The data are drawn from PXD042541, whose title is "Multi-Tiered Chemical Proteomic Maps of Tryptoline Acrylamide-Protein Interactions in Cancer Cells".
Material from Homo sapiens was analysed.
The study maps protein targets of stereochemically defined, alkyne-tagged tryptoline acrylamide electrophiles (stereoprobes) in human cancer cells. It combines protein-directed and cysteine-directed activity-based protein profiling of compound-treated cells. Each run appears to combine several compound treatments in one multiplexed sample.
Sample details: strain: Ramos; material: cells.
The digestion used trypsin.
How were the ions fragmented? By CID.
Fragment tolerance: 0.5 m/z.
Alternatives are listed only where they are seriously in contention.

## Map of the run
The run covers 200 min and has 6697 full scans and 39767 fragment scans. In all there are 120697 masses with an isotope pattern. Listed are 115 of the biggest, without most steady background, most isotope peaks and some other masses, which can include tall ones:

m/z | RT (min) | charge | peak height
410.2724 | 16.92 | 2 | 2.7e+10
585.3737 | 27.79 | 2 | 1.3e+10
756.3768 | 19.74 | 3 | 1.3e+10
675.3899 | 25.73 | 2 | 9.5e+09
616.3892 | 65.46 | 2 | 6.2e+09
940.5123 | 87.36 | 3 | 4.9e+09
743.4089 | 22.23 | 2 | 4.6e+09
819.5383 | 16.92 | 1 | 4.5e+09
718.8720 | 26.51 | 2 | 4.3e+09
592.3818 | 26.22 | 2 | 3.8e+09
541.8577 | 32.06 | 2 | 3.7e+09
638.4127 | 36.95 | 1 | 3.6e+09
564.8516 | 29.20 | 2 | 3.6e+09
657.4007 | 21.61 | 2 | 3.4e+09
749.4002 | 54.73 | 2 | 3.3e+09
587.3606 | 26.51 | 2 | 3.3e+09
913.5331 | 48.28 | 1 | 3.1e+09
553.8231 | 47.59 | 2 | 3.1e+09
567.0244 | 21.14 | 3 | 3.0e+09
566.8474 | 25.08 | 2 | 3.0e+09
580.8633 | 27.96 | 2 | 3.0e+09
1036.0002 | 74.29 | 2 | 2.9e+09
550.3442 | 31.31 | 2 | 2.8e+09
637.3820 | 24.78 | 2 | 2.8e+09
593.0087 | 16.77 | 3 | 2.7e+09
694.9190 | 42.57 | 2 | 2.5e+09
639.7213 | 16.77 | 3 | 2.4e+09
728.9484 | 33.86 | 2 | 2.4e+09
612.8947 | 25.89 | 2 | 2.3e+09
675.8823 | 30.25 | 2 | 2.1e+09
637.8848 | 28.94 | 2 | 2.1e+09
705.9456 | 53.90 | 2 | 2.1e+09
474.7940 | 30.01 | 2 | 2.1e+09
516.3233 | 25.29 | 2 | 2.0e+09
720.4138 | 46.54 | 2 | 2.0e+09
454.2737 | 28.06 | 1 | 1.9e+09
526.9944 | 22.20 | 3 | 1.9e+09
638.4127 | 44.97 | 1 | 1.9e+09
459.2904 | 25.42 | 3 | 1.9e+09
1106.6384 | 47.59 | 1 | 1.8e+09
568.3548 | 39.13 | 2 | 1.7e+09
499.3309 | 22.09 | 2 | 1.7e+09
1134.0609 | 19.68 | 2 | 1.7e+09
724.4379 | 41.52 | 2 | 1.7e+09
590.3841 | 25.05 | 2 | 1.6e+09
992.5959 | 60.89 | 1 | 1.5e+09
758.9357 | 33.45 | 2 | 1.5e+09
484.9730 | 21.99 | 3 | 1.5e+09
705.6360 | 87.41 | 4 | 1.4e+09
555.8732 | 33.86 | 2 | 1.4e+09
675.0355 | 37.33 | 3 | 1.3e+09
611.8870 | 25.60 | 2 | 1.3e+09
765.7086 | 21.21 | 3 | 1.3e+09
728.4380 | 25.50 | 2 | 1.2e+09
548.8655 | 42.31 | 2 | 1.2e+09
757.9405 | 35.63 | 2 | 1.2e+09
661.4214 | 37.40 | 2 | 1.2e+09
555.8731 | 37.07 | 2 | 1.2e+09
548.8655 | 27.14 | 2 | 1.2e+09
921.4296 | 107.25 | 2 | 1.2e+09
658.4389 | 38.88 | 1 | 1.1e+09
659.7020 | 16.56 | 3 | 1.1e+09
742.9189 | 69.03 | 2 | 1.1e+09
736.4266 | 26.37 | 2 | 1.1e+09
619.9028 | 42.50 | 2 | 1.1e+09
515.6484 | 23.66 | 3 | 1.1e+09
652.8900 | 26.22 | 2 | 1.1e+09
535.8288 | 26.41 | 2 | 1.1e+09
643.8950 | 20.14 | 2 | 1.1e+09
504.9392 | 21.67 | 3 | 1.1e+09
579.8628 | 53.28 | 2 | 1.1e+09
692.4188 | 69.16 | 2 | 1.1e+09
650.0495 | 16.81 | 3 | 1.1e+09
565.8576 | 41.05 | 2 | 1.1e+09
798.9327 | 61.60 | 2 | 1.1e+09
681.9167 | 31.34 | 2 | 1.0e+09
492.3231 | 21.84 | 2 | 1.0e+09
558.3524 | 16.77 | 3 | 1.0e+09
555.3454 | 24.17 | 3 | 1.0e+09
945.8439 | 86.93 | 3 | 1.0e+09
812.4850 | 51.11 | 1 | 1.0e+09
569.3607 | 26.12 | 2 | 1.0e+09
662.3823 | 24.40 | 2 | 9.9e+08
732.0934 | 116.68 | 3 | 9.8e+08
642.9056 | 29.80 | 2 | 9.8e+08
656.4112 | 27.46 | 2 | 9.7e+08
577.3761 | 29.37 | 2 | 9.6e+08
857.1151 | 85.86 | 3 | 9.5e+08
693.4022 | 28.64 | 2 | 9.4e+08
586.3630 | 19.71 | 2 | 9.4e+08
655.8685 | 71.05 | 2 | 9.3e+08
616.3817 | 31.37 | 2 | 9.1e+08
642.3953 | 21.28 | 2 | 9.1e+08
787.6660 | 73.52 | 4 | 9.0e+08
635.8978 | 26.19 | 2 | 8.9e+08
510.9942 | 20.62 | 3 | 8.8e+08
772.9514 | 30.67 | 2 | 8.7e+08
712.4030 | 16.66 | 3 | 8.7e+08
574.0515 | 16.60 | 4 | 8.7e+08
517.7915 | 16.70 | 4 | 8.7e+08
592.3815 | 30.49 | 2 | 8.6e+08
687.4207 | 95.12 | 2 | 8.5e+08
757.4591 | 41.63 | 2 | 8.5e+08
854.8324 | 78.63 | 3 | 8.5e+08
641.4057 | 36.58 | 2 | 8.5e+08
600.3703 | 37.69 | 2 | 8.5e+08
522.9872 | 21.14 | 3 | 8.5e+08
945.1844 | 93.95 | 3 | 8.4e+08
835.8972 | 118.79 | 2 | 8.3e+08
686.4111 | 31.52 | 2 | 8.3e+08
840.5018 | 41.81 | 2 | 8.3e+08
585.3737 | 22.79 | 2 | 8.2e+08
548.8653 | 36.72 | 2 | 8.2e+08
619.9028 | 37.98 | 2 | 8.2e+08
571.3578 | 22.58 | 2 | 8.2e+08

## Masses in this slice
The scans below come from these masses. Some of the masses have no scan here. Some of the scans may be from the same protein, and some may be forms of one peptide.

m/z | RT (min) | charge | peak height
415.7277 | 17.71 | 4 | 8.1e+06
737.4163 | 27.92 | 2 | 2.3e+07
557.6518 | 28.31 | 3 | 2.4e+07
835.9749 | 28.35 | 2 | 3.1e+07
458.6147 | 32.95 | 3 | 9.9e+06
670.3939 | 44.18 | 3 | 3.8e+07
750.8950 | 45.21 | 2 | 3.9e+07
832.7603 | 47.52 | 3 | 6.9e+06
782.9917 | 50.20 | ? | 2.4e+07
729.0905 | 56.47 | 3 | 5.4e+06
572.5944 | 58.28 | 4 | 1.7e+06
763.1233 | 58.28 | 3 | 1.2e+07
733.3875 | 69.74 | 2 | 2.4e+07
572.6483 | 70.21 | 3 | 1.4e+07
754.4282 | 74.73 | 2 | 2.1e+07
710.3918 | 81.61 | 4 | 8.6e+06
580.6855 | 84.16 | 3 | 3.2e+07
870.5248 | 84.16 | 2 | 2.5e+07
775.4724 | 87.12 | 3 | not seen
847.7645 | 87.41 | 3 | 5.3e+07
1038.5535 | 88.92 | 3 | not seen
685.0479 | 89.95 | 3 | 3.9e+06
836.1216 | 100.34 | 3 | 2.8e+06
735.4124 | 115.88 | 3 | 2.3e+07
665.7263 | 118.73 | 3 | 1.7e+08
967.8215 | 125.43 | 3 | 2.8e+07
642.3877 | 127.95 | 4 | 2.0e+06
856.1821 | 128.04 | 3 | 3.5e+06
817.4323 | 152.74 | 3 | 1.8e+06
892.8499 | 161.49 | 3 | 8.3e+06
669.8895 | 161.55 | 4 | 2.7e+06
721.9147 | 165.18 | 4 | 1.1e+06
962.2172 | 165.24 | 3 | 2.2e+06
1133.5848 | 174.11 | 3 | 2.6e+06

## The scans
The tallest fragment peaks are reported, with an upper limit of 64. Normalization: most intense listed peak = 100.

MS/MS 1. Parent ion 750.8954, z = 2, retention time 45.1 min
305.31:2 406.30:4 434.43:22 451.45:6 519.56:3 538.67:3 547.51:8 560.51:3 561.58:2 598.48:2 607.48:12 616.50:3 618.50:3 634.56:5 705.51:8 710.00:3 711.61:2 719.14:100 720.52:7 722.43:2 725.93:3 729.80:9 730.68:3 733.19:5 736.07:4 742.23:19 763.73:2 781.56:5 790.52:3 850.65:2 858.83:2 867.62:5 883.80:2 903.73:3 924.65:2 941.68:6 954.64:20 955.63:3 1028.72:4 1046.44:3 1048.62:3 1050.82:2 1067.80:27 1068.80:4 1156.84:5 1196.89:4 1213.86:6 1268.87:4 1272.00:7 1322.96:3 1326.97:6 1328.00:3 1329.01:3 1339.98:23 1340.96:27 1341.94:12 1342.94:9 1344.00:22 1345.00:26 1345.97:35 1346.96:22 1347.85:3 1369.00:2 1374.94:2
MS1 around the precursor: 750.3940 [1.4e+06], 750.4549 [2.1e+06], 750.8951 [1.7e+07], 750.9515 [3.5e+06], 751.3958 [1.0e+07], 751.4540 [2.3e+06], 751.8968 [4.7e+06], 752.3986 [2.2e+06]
Suggested sequence: [+304.2071]-EISFC[+57.0215]SQGIR (very high, 99%)
Protein: TBC1 domain family member 1 (TBC1D1, Q86TI0)
Fragment annotation: 434.43: b1; 519.56: a2; 547.51: b2; 560.51: y5; 616.50: b3-H2O; 634.56: b3; 720.52: y6; 742.23: prec-H2O^2; 763.73: b4-H2O; 781.56: b4; 850.65: y7-NH3; 867.62: y7; 941.68: b5; 954.64: y8; 955.63: y8 isotope; 1028.72: b6; 1067.80: y9; 1068.80: y9 isotope; 1156.84: b7; 1213.86: b8; 1326.97: b9; 1328.00: b9 isotope

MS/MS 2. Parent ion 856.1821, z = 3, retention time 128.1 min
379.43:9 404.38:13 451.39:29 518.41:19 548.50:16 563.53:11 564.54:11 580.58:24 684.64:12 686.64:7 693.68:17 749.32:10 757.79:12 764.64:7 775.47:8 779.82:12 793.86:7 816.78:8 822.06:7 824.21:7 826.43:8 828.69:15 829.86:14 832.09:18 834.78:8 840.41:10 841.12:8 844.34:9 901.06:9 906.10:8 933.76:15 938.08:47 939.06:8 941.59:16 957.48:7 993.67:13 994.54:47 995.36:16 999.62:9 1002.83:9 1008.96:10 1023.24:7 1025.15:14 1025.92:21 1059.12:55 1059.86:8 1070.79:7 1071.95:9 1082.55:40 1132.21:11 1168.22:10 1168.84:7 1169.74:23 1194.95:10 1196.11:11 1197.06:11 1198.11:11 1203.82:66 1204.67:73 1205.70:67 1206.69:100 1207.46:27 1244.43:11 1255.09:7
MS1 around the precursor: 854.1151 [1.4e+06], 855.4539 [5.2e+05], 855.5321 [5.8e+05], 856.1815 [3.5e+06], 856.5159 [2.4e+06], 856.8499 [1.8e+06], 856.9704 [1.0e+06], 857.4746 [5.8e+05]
Suggested sequence: [+304.2071]-VNPAAALEELEK[+304.2071]IEK[+304.2071] (very high, 99%)
Protein: U3 small nucleolar RNA-associated protein 14 homolog A (UTP14A, Q9BVJ6)
Fragment annotation: 404.38: b1; 451.39: y1; 518.41: b2; 563.53: y4^2 or y2-NH3; 580.58: y2 or y9^3; 684.64: y6^2; 686.64: b4; 693.68: y3; 749.32: y7^2; 828.69: b6; 941.59: b7; 994.54: b13^2; 1025.15: y13^2; 1070.79: b8; 1082.55: y14^2; 1255.09: y5

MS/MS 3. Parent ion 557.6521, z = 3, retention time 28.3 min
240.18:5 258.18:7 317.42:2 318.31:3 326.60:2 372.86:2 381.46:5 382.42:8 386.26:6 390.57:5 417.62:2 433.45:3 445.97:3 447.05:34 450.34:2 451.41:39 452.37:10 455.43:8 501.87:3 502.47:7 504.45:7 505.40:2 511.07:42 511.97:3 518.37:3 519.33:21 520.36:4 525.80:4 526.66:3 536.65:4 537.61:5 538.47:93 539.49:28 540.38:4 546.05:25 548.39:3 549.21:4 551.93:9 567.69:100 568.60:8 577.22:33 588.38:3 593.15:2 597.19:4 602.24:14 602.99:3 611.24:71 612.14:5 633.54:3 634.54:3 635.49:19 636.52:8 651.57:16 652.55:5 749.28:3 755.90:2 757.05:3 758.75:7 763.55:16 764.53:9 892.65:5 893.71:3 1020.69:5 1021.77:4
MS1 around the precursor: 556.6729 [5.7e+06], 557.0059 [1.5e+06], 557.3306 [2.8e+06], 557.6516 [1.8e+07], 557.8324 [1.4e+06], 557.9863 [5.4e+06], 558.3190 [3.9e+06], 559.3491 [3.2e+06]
Suggested sequence: [+304.2071]-QAMQEQLSK[+304.2071] (very high, 99%)
Protein: U3 small nucleolar RNA-associated protein 14 homolog A (UTP14A, Q9BVJ6)
Fragment annotation: 447.05: b5^2; 451.41: y1; 452.37: y1 isotope; 504.45: b2; 505.40: b2 isotope; 511.07: b6^2; 538.47: y2; 539.49: y2 isotope; 551.93: prec-H2O^3; 567.69: b7^2; 602.24: b8-H2O^2; 611.24: b8^2; 633.54: y3-H2O; 635.49: b3; 636.52: b3 isotope; 651.57: y3; 652.55: y3 isotope; 763.55: b4; 764.53: b4 isotope; 892.65: b5; 893.71: b5 isotope; 1020.69: b6; 1021.77: b6 isotope

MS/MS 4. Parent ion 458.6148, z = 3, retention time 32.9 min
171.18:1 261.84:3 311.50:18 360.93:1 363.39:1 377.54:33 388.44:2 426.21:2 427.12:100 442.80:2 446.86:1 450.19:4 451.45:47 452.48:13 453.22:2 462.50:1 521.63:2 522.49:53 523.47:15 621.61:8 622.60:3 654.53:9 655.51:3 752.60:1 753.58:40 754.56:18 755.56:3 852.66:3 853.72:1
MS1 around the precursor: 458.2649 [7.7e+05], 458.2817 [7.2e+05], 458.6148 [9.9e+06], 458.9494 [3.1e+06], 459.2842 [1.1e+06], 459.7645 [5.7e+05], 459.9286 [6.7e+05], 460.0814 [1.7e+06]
Suggested sequence: [+304.2071]-AFDTLAK[+304.2071] (moderate, 70%); or [+304.2071]-GEYVVAK[+304.2071] (very low, 15%)
Another sequence also explains some of the peaks.
Protein: Nuclear receptor subfamily 2 group C member 1 (NR2C1, P13056) (or a close relative), if the peptide is right
Fragment annotation for the leading candidate: 261.84: y2^2; 426.21: y5^2; 427.12: b5^2; 451.45: y1; 452.48: y1 isotope; 522.49: y2; 852.66: b5; 853.72: b5 isotope

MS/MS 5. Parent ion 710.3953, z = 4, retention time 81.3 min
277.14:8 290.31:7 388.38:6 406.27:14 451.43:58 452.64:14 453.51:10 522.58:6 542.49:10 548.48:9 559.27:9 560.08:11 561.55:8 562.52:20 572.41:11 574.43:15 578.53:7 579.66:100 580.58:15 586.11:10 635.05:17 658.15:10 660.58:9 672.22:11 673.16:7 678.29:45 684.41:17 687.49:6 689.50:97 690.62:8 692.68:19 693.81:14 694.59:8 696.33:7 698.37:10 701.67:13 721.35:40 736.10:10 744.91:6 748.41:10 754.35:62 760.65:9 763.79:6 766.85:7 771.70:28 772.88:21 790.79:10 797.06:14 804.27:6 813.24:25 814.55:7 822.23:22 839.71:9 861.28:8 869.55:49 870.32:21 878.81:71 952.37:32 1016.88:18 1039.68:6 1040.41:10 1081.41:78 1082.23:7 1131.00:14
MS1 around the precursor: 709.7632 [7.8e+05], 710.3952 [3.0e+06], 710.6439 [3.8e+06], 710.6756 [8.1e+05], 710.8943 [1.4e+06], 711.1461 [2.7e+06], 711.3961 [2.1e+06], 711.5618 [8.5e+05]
Suggested sequence: [+304.2071]-HLTTLTNQEQATIFEEVQK[+304.2071] (very high, 99%)
Protein: TBC1 domain family member 1 (TBC1D1, Q86TI0)
Fragment annotation: 290.31: y2^2; 451.43: y1; 542.49: y6^2; 579.66: y2; 580.58: y2 isotope; 672.22: b9^2; 678.29: y3; 736.10: b10^2; 771.70: b11^2; 822.23: b12^2; 869.55: b13-H2O^2; 878.81: b13^2; 952.37: b14^2; 1016.88: b15^2; 1081.41: b16^2; 1131.00: b17^2

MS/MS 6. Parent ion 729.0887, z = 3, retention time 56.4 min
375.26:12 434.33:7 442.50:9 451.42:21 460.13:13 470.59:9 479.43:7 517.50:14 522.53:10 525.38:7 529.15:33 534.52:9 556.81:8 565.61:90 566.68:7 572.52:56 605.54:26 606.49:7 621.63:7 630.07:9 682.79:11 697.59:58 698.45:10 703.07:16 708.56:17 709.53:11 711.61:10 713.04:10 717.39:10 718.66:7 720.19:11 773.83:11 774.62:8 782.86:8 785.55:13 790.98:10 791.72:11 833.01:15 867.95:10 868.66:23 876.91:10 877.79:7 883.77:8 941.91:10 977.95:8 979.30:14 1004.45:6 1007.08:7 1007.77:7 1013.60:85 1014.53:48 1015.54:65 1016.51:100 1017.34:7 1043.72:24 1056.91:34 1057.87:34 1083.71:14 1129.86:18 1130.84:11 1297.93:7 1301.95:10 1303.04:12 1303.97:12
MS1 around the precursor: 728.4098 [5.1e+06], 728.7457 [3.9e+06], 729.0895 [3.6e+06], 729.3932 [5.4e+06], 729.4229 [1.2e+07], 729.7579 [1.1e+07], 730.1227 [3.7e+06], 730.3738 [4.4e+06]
Suggested sequence: [+304.2071]-IVPQSQVPNPESPGK[+304.2071] (high, 90%)
Protein: YEATS domain-containing protein 2 (YEATS2, Q9ULM3)
Fragment annotation: 434.33: y1-NH3; 451.42: y1; 460.13: y6^2; 479.43: b6^2; 517.50: b2; 529.15: b7^2; 565.61: y8^2; 605.54: y3; 606.49: y3 isotope; 790.98: b12^2; 867.95: b14^2; 1056.91: b7; 1129.86: y8; 1130.84: y8 isotope

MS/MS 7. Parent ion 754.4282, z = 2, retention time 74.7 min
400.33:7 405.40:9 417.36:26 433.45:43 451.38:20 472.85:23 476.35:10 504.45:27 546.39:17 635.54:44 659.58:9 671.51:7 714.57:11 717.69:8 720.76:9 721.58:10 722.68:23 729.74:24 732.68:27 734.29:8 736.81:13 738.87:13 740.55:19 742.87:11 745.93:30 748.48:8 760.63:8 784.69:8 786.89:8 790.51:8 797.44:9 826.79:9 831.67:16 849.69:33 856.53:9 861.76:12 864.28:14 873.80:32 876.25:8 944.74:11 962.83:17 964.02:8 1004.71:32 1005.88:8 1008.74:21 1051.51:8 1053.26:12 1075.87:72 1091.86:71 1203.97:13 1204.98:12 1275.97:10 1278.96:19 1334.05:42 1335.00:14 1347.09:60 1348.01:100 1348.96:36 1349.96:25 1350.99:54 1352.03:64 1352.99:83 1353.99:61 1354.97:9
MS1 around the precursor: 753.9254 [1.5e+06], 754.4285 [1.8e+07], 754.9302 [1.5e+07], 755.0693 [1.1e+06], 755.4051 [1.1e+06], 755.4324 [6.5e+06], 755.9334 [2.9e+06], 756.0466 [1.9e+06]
Suggested sequence: [+304.2071]-QAMLTLELER (very high, 99%)
Protein: TBC1 domain family member 1 (TBC1D1, Q86TI0)
Fragment annotation: 400.33: y3-NH3; 405.40: a1; 417.36: y3; 433.45: b1; 476.35: a2; 504.45: b2; 546.39: y4; 635.54: b3; 659.58: y5; 720.76: a4; 748.48: b4; 760.63: y6; 831.67: b5-H2O; 849.69: b5; 873.80: y7; 944.74: b6-H2O; 962.83: b6; 964.02: b6 isotope; 1004.71: y8; 1005.88: y8 isotope; 1075.87: y9; 1091.86: b7; 1334.05: b9; 1335.00: b9 isotope

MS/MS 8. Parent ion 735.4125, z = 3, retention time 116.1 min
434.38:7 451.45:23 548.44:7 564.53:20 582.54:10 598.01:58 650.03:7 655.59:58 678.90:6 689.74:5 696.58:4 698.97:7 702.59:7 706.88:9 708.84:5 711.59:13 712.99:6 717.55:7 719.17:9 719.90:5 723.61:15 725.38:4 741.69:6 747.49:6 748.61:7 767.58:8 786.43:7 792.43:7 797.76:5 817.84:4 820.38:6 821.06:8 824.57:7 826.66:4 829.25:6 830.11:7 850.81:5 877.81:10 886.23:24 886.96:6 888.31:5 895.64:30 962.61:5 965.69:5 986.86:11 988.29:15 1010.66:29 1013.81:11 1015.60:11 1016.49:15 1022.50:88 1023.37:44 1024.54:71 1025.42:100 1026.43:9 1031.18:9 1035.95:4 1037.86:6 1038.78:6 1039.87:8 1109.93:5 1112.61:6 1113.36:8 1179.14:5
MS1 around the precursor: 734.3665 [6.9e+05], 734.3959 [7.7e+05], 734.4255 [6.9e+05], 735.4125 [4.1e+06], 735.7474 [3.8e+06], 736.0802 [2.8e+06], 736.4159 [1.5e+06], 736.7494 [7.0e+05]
Suggested sequence: [+304.2071]-EAFAGDDVIRDFLK[+304.2071] (very high, 99%)
Protein: U3 small nucleolar RNA-associated protein 14 homolog A (UTP14A, Q9BVJ6) (or a close relative)
Fragment annotation: 434.38: b1; 451.45: y1; 548.44: y6^2; 564.53: y2; 598.01: y7^2; 655.59: y8^2; 711.59: y3; 712.99: y9^2; 723.61: b4; 741.69: y10^2; 747.49: b11^2; 821.06: b12^2; 826.66: y4; 850.81: y12^2; 886.23: y13^2; 895.64: b6; 965.69: y5-NH3; 1010.66: b7

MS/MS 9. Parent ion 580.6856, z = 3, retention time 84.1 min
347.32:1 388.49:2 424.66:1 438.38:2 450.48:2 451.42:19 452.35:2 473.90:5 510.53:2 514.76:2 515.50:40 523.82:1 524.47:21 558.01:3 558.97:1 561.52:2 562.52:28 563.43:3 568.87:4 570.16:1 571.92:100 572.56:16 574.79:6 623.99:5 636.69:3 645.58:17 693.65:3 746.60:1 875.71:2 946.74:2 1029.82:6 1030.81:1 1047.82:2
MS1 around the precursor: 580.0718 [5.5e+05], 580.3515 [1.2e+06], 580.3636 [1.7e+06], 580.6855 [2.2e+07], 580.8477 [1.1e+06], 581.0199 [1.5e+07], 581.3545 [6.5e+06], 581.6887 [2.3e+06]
Suggested sequence: [+304.2071]-IQSLEATIEK[+304.2071] (very high, 99%)
Protein: TBC1 domain family member 1 (TBC1D1, Q86TI0)
Fragment annotation: 438.38: b5^2; 451.42: y1; 452.35: y1 isotope; 473.90: b6^2; 515.50: b7-H2O^2; 524.47: b7^2; 562.52: y2-H2O; 563.43: y2-H2O isotope; 571.92: b8-H2O^2; 574.79: prec-H2O^3; 636.69: b9-H2O^2; 645.58: b9^2; 693.65: y3; 875.71: b5; 946.74: b6; 1029.82: b7-H2O; 1030.81: b7-H2O isotope

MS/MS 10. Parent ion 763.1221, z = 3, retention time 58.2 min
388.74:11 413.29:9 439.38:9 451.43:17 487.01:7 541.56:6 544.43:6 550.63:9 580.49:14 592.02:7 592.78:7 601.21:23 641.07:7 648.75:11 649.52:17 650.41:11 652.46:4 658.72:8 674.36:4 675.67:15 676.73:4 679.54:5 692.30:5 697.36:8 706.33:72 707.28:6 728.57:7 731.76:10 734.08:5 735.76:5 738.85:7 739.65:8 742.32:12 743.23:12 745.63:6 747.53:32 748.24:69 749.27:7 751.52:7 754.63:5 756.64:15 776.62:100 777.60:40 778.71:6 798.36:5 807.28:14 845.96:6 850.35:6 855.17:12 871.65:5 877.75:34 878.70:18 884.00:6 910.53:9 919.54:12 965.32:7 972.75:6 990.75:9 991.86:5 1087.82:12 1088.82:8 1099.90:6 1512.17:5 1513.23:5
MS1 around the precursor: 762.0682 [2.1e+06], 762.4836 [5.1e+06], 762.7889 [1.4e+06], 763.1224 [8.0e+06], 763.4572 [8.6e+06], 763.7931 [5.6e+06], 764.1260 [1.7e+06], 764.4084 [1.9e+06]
Suggested sequence: NK[+304.2071]QPVTDPLLTPVEK[+304.2071] (very high, 99%)
Protein: U3 small nucleolar RNA-associated protein 14 homolog A (UTP14A, Q9BVJ6)
Fragment annotation: 439.38: y5^2; 451.43: y1; 544.43: b7^2; 580.49: y2; 592.02: y8-H2O^2; 601.21: y8^2; 649.52: b9^2 or y9-H2O^2; 658.72: y9^2; 675.67: b3; 676.73: b3 isotope; 679.54: y3; 706.33: b10^2; 747.53: b11-H2O^2; 754.63: b4-H2O; 756.64: b11^2; 776.62: y4; 777.60: y4 isotope; 807.28: y12^2; 871.65: b5; 877.75: y5; 878.70: y5 isotope; 990.75: y6; 991.86: y6 isotope; 1512.17: b11; 1513.23: b11 isotope

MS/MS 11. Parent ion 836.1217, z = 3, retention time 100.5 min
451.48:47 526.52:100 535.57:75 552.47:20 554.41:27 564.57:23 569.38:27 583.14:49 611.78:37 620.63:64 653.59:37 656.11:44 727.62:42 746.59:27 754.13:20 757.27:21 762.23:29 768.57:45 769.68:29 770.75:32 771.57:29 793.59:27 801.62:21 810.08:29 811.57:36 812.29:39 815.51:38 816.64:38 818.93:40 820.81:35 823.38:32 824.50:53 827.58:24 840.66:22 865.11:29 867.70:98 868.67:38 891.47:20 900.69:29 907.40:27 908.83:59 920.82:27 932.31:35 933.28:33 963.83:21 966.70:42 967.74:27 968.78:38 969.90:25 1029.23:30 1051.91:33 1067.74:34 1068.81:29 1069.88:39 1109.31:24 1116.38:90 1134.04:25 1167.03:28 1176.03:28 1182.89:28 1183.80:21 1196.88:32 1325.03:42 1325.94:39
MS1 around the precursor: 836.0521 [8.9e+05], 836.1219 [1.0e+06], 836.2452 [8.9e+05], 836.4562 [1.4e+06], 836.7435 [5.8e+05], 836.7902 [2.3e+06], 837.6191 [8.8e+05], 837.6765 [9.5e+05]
Suggested sequence: [+304.2071]-TYTGLQTLGAETVVDVELHR (very high, 99%)
Protein: YEATS domain-containing protein 2 (YEATS2, Q9ULM3)
Fragment annotation: 554.41: y4; 569.38: b2; 653.59: y5; 656.11: b10^2; 727.62: b4; 762.23: b12-H2O^2; 768.57: y6; 769.68: y6 isotope; 820.81: b13^2; 840.66: b5; 867.70: y7; 868.67: y7 isotope; 966.70: y8; 967.74: y8 isotope; 968.78: b6; 1067.74: y9; 1068.81: y9 isotope; 1069.88: b7; 1167.03: b19^2; 1182.89: b8; 1183.80: b8 isotope; 1196.88: y10; 1325.03: y12; 1325.94: y12 isotope

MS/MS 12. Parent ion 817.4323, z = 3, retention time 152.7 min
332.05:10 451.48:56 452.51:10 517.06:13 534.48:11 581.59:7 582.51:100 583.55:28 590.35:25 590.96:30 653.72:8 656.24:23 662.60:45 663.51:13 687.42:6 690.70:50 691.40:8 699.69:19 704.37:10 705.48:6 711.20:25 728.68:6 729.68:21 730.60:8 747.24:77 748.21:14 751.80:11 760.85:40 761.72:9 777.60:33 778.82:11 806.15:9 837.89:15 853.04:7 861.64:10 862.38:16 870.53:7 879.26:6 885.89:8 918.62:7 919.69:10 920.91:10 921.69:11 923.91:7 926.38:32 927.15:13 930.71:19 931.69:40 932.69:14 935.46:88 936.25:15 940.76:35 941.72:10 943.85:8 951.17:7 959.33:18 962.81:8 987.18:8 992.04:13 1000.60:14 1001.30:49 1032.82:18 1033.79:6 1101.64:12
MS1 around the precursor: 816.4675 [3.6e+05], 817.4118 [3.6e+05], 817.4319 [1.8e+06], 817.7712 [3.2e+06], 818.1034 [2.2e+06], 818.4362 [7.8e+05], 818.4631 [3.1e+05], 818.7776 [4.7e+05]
Suggested sequence: [+304.2071]-IGEDAELFMSLYDPNK[+304.2071] (high, 90%)
Protein: Dedicator of cytokinesis protein 2 (DOCK2, Q92608)
Fragment annotation: 332.05: y3^2; 451.48: y1; 452.51: y1 isotope; 581.59: b8-H2O^2; 656.24: b9^2; 662.60: y3; 663.51: y3 isotope; 690.70: b10-H2O^2; 699.69: b10^2; 747.24: b11-H2O^2; 777.60: y4; 837.89: b12^2; 919.69: b6; 940.76: y5; 941.72: y5 isotope; 943.85: b14^2; 1000.60: b15^2; 1032.82: b7; 1033.79: b7 isotope

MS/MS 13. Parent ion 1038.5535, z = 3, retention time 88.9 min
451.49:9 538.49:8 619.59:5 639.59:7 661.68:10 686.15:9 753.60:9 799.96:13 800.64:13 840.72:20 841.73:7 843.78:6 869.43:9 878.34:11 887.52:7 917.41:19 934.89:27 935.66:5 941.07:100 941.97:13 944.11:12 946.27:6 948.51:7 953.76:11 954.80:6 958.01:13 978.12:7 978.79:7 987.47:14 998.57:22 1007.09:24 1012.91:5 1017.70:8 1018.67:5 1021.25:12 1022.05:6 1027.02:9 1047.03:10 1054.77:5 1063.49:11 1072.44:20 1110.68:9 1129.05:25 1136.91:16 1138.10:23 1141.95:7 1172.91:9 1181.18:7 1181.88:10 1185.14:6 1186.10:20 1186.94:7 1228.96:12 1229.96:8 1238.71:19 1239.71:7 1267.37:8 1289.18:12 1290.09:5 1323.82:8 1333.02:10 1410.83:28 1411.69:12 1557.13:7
Suggested sequence: [+304.2071]-GLQEHSISVDLDSSLSSTLSNTSK[+304.2071] (very high, 99%)
Protein: TBC1 domain family member 1 (TBC1D1, Q86TI0)
Fragment annotation: 451.49: y1; 538.49: y2; 639.59: y3; 686.15: b10^2; 753.60: y4; 799.96: b12^2; 840.72: y5; 841.73: y5 isotope; 843.78: b13^2; 878.34: b14-H2O^2; 934.89: b15-H2O^2; 953.76: y6; 954.80: y6 isotope; 987.47: b16^2; 1054.77: y7; 1072.44: b18-H2O^2; 1141.95: y8; 1181.18: b20^2; 1228.96: y9; 1229.96: y9 isotope

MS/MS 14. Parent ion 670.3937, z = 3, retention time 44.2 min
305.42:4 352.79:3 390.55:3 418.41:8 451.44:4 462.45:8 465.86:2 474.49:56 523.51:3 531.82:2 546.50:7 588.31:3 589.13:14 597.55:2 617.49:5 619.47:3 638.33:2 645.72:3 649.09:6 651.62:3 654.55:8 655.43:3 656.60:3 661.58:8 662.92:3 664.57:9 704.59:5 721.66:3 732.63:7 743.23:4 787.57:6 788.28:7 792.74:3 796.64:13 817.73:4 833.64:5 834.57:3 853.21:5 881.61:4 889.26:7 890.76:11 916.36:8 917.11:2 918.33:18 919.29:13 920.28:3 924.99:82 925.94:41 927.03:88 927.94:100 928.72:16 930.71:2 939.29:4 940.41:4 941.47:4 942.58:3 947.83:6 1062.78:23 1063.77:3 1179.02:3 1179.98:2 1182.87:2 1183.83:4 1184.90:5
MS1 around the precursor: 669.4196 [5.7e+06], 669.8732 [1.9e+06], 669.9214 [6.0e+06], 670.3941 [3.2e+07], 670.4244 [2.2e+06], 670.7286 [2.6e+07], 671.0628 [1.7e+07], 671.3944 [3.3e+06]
Suggested sequence: [+304.2071]-LQASENDLLNK[+304.2071]R (very high, 99%)
Protein: TBC1 domain family member 1 (TBC1D1, Q86TI0)
Fragment annotation: 390.55: a1; 418.41: b1; 474.49: b6^2; 546.50: b2; 589.13: y7^2; 617.49: b3; 664.57: prec-H2O^3; 721.66: y3; 732.63: y10^2; 796.64: y11^2; 833.64: b5; 918.33: b11^2; 947.83: y5; 1062.78: y6 or b7

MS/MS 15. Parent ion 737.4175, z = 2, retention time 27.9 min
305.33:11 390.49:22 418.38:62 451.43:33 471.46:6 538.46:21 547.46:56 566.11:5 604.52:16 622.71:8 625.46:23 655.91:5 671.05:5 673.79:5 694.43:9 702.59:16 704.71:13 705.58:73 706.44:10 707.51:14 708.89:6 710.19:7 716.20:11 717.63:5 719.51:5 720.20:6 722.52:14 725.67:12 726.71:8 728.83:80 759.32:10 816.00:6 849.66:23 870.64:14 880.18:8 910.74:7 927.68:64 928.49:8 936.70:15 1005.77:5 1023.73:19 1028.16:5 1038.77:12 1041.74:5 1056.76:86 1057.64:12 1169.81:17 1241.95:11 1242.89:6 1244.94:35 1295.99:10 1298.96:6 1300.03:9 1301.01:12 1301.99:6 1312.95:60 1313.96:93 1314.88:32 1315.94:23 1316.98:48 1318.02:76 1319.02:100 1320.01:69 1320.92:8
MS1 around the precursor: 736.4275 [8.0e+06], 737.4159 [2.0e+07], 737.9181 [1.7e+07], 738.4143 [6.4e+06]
Suggested sequence: [+304.2071]-IEGMNSSK[+304.2071] (very high, 99%)
Protein: TBC1 domain family member 1 (TBC1D1, Q86TI0)
Fragment annotation: 390.49: a1; 418.38: b1; 451.43: y1; 538.46: y2; 547.46: b2; 604.52: b3; 625.46: y3; 707.51: a4; 717.63: b4-H2O; 722.52: y4-NH3; 728.83: prec-H2O^2; 849.66: b5; 870.64: y5; 910.74: y6-NH3; 927.68: y6; 928.49: y6 isotope; 936.70: b6; 1005.77: b7-H2O; 1023.73: b7; 1056.76: y7; 1057.64: y7 isotope

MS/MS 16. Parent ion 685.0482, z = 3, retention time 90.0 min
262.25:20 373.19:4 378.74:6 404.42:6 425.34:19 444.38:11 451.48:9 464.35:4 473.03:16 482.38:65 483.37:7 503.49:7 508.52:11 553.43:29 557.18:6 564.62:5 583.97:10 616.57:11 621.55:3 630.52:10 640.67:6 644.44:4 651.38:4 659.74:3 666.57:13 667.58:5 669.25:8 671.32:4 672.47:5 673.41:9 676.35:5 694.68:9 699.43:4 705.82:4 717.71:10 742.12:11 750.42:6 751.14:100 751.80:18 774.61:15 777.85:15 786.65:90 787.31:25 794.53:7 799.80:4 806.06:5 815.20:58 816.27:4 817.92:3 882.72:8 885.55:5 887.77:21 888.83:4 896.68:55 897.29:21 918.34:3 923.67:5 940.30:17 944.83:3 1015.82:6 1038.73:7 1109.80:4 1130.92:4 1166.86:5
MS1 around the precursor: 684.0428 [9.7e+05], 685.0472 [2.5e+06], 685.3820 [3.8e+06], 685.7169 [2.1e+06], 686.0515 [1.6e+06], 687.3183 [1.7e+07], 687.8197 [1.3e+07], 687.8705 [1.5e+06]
Suggested sequence: [+304.2071]-VVLTGIGADEQLAGYSR (very high, 99%)
Protein: Asparagine synthetase domain-containing protein 1 (ASNSD1, Q9NWL6)
Fragment annotation: 262.25: y2; 404.42: b1; 425.34: y3; 444.38: b6^2; 464.35: y4-H2O; 473.03: b7^2; 482.38: y4; 483.37: y4 isotope; 503.49: b2; 508.52: b8^2; 553.43: y5; 583.97: y11^2; 616.57: b3; 621.55: b10-H2O^2; 630.52: b10^2; 640.67: y12^2; 666.57: y6; 667.58: y6 isotope; 694.68: b11^2; 717.71: b4; 742.12: b12-H2O^2; 751.14: b12^2; 774.61: b5; 777.85: b13-H2O^2; 786.65: b13^2; 794.53: y7; 806.06: b14-H2O^2; 815.20: b14^2; 887.77: b6 or b15-H2O^2; 896.68: b15^2; 923.67: y8; 940.30: b16^2; 944.83: b7; 1015.82: b8; 1038.73: y9; 1130.92: b9

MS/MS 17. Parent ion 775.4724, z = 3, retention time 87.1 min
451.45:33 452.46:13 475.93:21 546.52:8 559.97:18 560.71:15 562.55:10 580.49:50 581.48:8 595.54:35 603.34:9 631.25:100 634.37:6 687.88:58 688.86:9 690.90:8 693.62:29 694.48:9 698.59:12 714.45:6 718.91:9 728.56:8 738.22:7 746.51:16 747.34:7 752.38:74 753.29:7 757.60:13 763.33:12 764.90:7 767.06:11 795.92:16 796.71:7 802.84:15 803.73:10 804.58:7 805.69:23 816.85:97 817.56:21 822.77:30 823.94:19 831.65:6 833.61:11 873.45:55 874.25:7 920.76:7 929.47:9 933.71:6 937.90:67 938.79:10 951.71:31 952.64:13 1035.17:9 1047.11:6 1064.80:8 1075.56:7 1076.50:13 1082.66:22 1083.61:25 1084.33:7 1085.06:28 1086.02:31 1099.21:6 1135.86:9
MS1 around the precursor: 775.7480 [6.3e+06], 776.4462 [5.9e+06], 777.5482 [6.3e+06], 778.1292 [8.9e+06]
Suggested sequence: [+304.2071]-K[+304.2071]VNPAAALEELEK[+304.2071] (very high, 99%)
Protein: U3 small nucleolar RNA-associated protein 14 homolog A (UTP14A, Q9BVJ6)
Fragment annotation: 451.45: y1; 452.46: y1 isotope; 475.93: b3^2; 580.49: y2; 581.48: y2 isotope; 595.54: b6^2; 631.25: b7^2; 687.88: b8^2 or y10^2; 693.62: y3; 694.48: y3 isotope; 752.38: b9^2; 816.85: b10^2; 822.77: y4; 823.94: y4 isotope; 873.45: b11^2; 937.90: b12^2; 951.71: y5; 952.64: y5 isotope; 1064.80: y6; 1135.86: y7

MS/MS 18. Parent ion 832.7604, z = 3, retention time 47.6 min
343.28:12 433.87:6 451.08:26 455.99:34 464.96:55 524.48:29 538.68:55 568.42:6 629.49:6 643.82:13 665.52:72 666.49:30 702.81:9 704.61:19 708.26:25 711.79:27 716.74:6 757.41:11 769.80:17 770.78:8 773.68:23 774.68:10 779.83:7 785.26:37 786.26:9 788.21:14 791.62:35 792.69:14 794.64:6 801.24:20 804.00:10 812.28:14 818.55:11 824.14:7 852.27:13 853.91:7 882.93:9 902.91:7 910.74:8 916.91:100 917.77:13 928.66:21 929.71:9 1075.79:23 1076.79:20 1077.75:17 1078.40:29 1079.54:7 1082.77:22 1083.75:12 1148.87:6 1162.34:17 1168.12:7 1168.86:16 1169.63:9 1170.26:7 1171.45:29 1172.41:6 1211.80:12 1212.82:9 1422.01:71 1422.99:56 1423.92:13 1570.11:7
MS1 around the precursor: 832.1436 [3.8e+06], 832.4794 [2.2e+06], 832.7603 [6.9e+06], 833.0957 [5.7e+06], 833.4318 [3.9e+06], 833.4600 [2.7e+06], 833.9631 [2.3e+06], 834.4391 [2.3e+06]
Suggested sequence: [+304.2071]-ANTLSHFPIEC[+57.0215]QEPPQPAR (very high, 99%)
Protein: TBC1 domain family member 1 (TBC1D1, Q86TI0)
Fragment annotation: 343.28: y3; 464.96: b6^2; 538.68: b7^2; 568.42: y5; 643.82: b9^2; 665.52: y6; 666.49: y6 isotope; 704.61: b4; 708.26: b10^2; 711.79: y12^2; 773.68: b5-H2O; 774.68: b5-H2O isotope; 785.26: y13^2; 788.21: b11^2; 791.62: b5; 792.69: b5 isotope; 794.64: y7; 852.27: b12^2; 910.74: b6-H2O; 916.91: b13^2; 928.66: b6; 929.71: b6 isotope; 1075.79: b7; 1076.79: b7 isotope; 1082.77: y9; 1083.75: y9 isotope; 1211.80: y10; 1212.82: y10 isotope; 1422.01: y12; 1422.99: y12 isotope

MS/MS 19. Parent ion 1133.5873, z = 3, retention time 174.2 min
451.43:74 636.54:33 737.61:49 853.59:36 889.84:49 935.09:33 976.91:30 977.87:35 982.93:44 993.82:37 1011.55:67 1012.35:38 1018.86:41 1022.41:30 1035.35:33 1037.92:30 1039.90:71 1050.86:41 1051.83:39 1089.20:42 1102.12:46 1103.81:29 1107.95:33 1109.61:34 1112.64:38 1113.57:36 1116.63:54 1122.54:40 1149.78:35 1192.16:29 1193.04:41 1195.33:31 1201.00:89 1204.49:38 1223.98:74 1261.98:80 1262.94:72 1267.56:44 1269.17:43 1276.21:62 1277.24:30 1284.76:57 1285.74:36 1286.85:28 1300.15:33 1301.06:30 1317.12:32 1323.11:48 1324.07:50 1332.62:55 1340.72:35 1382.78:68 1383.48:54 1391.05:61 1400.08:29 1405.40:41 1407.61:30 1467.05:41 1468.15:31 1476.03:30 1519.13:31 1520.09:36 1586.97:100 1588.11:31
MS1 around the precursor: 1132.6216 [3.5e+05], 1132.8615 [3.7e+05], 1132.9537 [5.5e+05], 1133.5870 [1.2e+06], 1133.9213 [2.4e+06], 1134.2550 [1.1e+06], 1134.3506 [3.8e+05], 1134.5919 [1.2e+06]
Suggested sequence: [+42.0106]-ATIEEIAHQIIEQQMGEIVTEQQTGQK[+304.2071] (very high, 99%)
Protein: Nuclear receptor subfamily 2 group C member 1 (NR2C1, P13056)
Fragment annotation: 451.43: y1; 636.54: y3; 737.61: y4; 889.84: b15^2; 982.93: b17^2; 993.82: y6; 1223.98: y8; 1261.98: b11; 1262.94: b11 isotope; 1323.11: y9; 1391.05: b12; 1407.61: y22^2; 1519.13: b13; 1520.09: b13 isotope

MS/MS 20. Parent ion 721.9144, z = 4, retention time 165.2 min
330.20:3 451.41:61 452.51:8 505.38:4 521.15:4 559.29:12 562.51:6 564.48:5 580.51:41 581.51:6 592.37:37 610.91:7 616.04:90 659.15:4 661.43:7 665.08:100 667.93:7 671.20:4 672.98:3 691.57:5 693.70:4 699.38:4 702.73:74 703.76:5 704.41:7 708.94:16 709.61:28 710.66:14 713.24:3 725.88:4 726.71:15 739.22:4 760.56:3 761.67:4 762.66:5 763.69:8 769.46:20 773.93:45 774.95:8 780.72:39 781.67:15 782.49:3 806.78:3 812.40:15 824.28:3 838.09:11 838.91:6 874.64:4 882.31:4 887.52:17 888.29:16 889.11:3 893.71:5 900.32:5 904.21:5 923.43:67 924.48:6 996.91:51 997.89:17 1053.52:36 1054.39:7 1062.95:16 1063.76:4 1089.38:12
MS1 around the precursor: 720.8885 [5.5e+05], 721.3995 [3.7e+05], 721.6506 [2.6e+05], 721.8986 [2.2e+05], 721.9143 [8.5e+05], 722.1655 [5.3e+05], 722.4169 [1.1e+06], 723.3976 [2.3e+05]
Suggested sequence: [+304.2071]-HIPLDEPIDLLNVAFIAEEK[+304.2071] (very high, 99%)
Protein: Asparagine synthetase domain-containing protein 1 (ASNSD1, Q9NWL6)
Fragment annotation: 451.41: y1; 452.51: y1 isotope; 562.51: y2-H2O; 580.51: y2; 581.51: y2 isotope; 691.57: y3-H2O; 709.61: y3; 710.66: y3 isotope; 780.72: y4; 781.67: y4 isotope; 838.09: b12^2; 887.52: b13^2; 893.71: y5; 923.43: b14^2; 996.91: b15^2; 1053.52: b16^2

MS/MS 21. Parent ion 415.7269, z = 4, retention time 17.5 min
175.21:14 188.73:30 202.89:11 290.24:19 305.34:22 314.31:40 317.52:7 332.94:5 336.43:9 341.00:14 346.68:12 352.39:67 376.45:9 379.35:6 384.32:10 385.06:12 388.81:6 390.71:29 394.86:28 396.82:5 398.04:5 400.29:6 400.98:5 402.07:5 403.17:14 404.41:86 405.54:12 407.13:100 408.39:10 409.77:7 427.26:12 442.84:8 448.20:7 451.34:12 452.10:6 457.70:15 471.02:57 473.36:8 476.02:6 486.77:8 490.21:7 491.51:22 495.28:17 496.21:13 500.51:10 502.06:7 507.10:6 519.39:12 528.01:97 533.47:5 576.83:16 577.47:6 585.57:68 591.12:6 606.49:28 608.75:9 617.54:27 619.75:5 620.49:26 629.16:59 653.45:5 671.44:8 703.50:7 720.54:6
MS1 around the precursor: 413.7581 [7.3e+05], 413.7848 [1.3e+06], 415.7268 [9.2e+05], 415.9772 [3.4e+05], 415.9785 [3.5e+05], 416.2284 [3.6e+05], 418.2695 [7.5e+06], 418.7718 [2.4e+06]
Suggested sequence: [+304.2071]-VSDNLRPFHDR (high, 95%)
Protein: Dedicator of cytokinesis protein 2 (DOCK2, Q92608)
Fragment annotation: 175.21: y1; 290.24: y2; 314.31: y7^3; 336.43: y5^2; 352.39: y8^3; 376.45: a1; 404.41: b1; 405.54: b1 isotope; 408.39: b5-H2O^2; 427.26: y3; 471.02: y7^2; 473.36: b2-H2O; 491.51: b2; 528.01: y8^2; 585.57: y9^2; 606.49: b3; 617.54: b8^2; 629.16: y10^2; 653.45: y5-H2O; 671.44: y5; 703.50: b4-NH3; 720.54: b4

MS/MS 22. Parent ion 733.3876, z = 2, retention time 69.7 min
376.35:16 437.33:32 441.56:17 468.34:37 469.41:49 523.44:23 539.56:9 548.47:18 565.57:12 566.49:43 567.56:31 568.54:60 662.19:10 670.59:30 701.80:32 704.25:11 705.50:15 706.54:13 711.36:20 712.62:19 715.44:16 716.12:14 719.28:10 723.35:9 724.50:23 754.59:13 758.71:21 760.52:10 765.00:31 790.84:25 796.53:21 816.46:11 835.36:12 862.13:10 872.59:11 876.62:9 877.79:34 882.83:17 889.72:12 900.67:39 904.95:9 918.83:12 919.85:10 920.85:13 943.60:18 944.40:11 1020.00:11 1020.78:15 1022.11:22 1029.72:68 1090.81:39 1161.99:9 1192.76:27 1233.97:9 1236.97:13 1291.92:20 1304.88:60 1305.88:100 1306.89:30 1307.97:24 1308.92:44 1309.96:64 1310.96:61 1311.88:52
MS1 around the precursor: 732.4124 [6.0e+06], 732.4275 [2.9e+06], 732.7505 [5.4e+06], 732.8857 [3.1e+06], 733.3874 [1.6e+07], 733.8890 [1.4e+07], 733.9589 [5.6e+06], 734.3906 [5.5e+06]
Suggested sequence: [+304.2071]-AFFTEEYVR (very high, 99%)
Protein: Dedicator of cytokinesis protein 2 (DOCK2, Q92608)
Fragment annotation: 376.35: b1; 437.33: y3; 523.44: b2; 548.47: y4-H2O; 566.49: y4; 670.59: b3; 724.50: prec-H2O^2; 796.53: y6; 900.67: b5; 943.60: y7; 1029.72: b6; 1090.81: y8; 1192.76: b7; 1291.92: b8

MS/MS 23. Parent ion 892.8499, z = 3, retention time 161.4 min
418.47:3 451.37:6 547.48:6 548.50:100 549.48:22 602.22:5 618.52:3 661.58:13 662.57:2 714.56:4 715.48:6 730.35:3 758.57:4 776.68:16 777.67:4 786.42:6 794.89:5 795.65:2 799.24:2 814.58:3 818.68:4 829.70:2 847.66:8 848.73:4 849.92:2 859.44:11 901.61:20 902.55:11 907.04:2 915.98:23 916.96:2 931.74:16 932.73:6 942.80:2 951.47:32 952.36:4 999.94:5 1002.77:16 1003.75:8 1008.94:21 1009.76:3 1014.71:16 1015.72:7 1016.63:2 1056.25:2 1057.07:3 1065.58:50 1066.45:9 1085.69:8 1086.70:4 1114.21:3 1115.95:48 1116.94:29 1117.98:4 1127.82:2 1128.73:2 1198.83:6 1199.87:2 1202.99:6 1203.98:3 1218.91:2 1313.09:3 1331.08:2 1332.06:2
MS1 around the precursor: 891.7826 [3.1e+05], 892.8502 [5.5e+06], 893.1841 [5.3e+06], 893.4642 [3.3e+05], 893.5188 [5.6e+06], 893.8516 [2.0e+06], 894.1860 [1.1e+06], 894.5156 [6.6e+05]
Suggested sequence: [+304.2071]-LAESLLALSQQEELADLPK[+304.2071] (very high, 99%)
Protein: U3 small nucleolar RNA-associated protein 14 homolog A (UTP14A, Q9BVJ6)
Fragment annotation: 418.47: b1; 451.37: y1; 548.50: y2; 549.48: y2 isotope; 618.52: b3; 661.58: y3; 662.57: y3 isotope; 758.57: y4-H2O; 776.68: y4; 777.67: y4 isotope; 818.68: b5; 847.66: y5; 848.73: y5 isotope; 859.44: b13^2; 915.98: b14^2; 931.74: b6; 932.73: b6 isotope; 951.47: b15^2; 1002.77: b7; 1003.75: b7 isotope; 1008.94: b16^2; 1065.58: b17^2; 1115.95: b8; 1116.94: b8 isotope; 1202.99: b9; 1203.98: b9 isotope; 1218.91: y8

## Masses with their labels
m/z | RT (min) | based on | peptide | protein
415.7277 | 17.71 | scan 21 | [+304.2071]-VSDNLRPFHDR | DOCK2
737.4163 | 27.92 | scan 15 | [+304.2071]-IEGMNSSK[+304.2071] | TBC1D1
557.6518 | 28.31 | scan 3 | [+304.2071]-QAMQEQLSK[+304.2071] | UTP14A
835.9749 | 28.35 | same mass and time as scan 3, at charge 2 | [+304.2071]-QAMQEQLSK[+304.2071] | UTP14A
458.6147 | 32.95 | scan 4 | [+304.2071]-AFDTLAK[+304.2071] (uncertain) | NR2C1 (or a close relative), if the peptide is right
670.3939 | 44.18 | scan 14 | [+304.2071]-LQASENDLLNK[+304.2071]R | TBC1D1
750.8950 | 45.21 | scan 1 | [+304.2071]-EISFC[+57.0215]SQGIR | TBC1D1
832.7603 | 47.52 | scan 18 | [+304.2071]-ANTLSHFPIEC[+57.0215]QEPPQPAR | TBC1D1
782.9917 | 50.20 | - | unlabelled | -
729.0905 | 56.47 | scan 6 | [+304.2071]-IVPQSQVPNPESPGK[+304.2071] | YEATS2
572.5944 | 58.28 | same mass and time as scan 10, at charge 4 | NK[+304.2071]QPVTDPLLTPVEK[+304.2071] | UTP14A
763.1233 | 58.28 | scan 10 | NK[+304.2071]QPVTDPLLTPVEK[+304.2071] | UTP14A
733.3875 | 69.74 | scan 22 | [+304.2071]-AFFTEEYVR | DOCK2
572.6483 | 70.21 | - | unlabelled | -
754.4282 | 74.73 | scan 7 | [+304.2071]-QAMLTLELER | TBC1D1
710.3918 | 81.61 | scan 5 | [+304.2071]-HLTTLTNQEQATIFEEVQK[+304.2071] | TBC1D1
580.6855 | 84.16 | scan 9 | [+304.2071]-IQSLEATIEK[+304.2071] | TBC1D1
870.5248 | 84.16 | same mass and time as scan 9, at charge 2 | [+304.2071]-IQSLEATIEK[+304.2071] | TBC1D1
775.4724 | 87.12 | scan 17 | [+304.2071]-K[+304.2071]VNPAAALEELEK[+304.2071] | UTP14A
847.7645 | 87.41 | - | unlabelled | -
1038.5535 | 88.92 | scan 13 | [+304.2071]-GLQEHSISVDLDSSLSSTLSNTSK[+304.2071] | TBC1D1
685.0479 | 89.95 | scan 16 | [+304.2071]-VVLTGIGADEQLAGYSR | ASNSD1
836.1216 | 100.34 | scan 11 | [+304.2071]-TYTGLQTLGAETVVDVELHR | YEATS2
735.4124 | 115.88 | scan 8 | [+304.2071]-EAFAGDDVIRDFLK[+304.2071] | UTP14A (or a close relative)
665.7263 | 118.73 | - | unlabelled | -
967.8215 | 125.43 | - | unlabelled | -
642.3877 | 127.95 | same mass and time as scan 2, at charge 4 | [+304.2071]-VNPAAALEELEK[+304.2071]IEK[+304.2071] | UTP14A
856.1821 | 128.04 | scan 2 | [+304.2071]-VNPAAALEELEK[+304.2071]IEK[+304.2071] | UTP14A
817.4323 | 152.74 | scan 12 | [+304.2071]-IGEDAELFMSLYDPNK[+304.2071] | DOCK2
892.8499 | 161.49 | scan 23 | [+304.2071]-LAESLLALSQQEELADLPK[+304.2071] | UTP14A
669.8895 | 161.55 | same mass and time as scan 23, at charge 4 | [+304.2071]-LAESLLALSQQEELADLPK[+304.2071] | UTP14A
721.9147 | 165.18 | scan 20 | [+304.2071]-HIPLDEPIDLLNVAFIAEEK[+304.2071] | ASNSD1
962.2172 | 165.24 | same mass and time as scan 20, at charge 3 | [+304.2071]-HIPLDEPIDLLNVAFIAEEK[+304.2071] | ASNSD1
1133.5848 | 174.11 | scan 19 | [+42.0106]-ATIEEIAHQIIEQQMGEIVTEQQTGQK[+304.2071] | NR2C1

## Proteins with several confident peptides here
- Scans 1, 5, 7, 9, 13, 14, 15 and 18: 8 peptides of TBC1 domain family member 1 (TBC1D1, Q86TI0). These scans cover residues 318-327, 402-409, 417-435, 520-543, 594-612, 744-755, 1108-1117 and 1127-1136 of its 1168 residues.
- Scans 2, 3, 8, 10, 17 and 23: 6 peptides of U3 small nucleolar RNA-associated protein 14 homolog A (UTP14A, Q9BVJ6). These scans cover residues 6-24, 195-209, 273-288, 321-329 and 597-610 of its 771 residues. 1 of the peptides could also come from a close relative.
- Scans 6 and 11: 2 peptides of YEATS domain-containing protein 2 (YEATS2, Q9ULM3). These scans cover residues 312-331 and 436-450 of its 1422 residues.
- Scans 12, 21 and 22: 3 peptides of Dedicator of cytokinesis protein 2 (DOCK2, Q92608). These scans cover residues 234-249, 1549-1557 and 1591-1601 of its 1830 residues.
- Scans 16 and 20: 2 peptides of Asparagine synthetase domain-containing protein 1 (ASNSD1, Q9NWL6). These scans cover residues 342-361 and 489-505 of its 643 residues.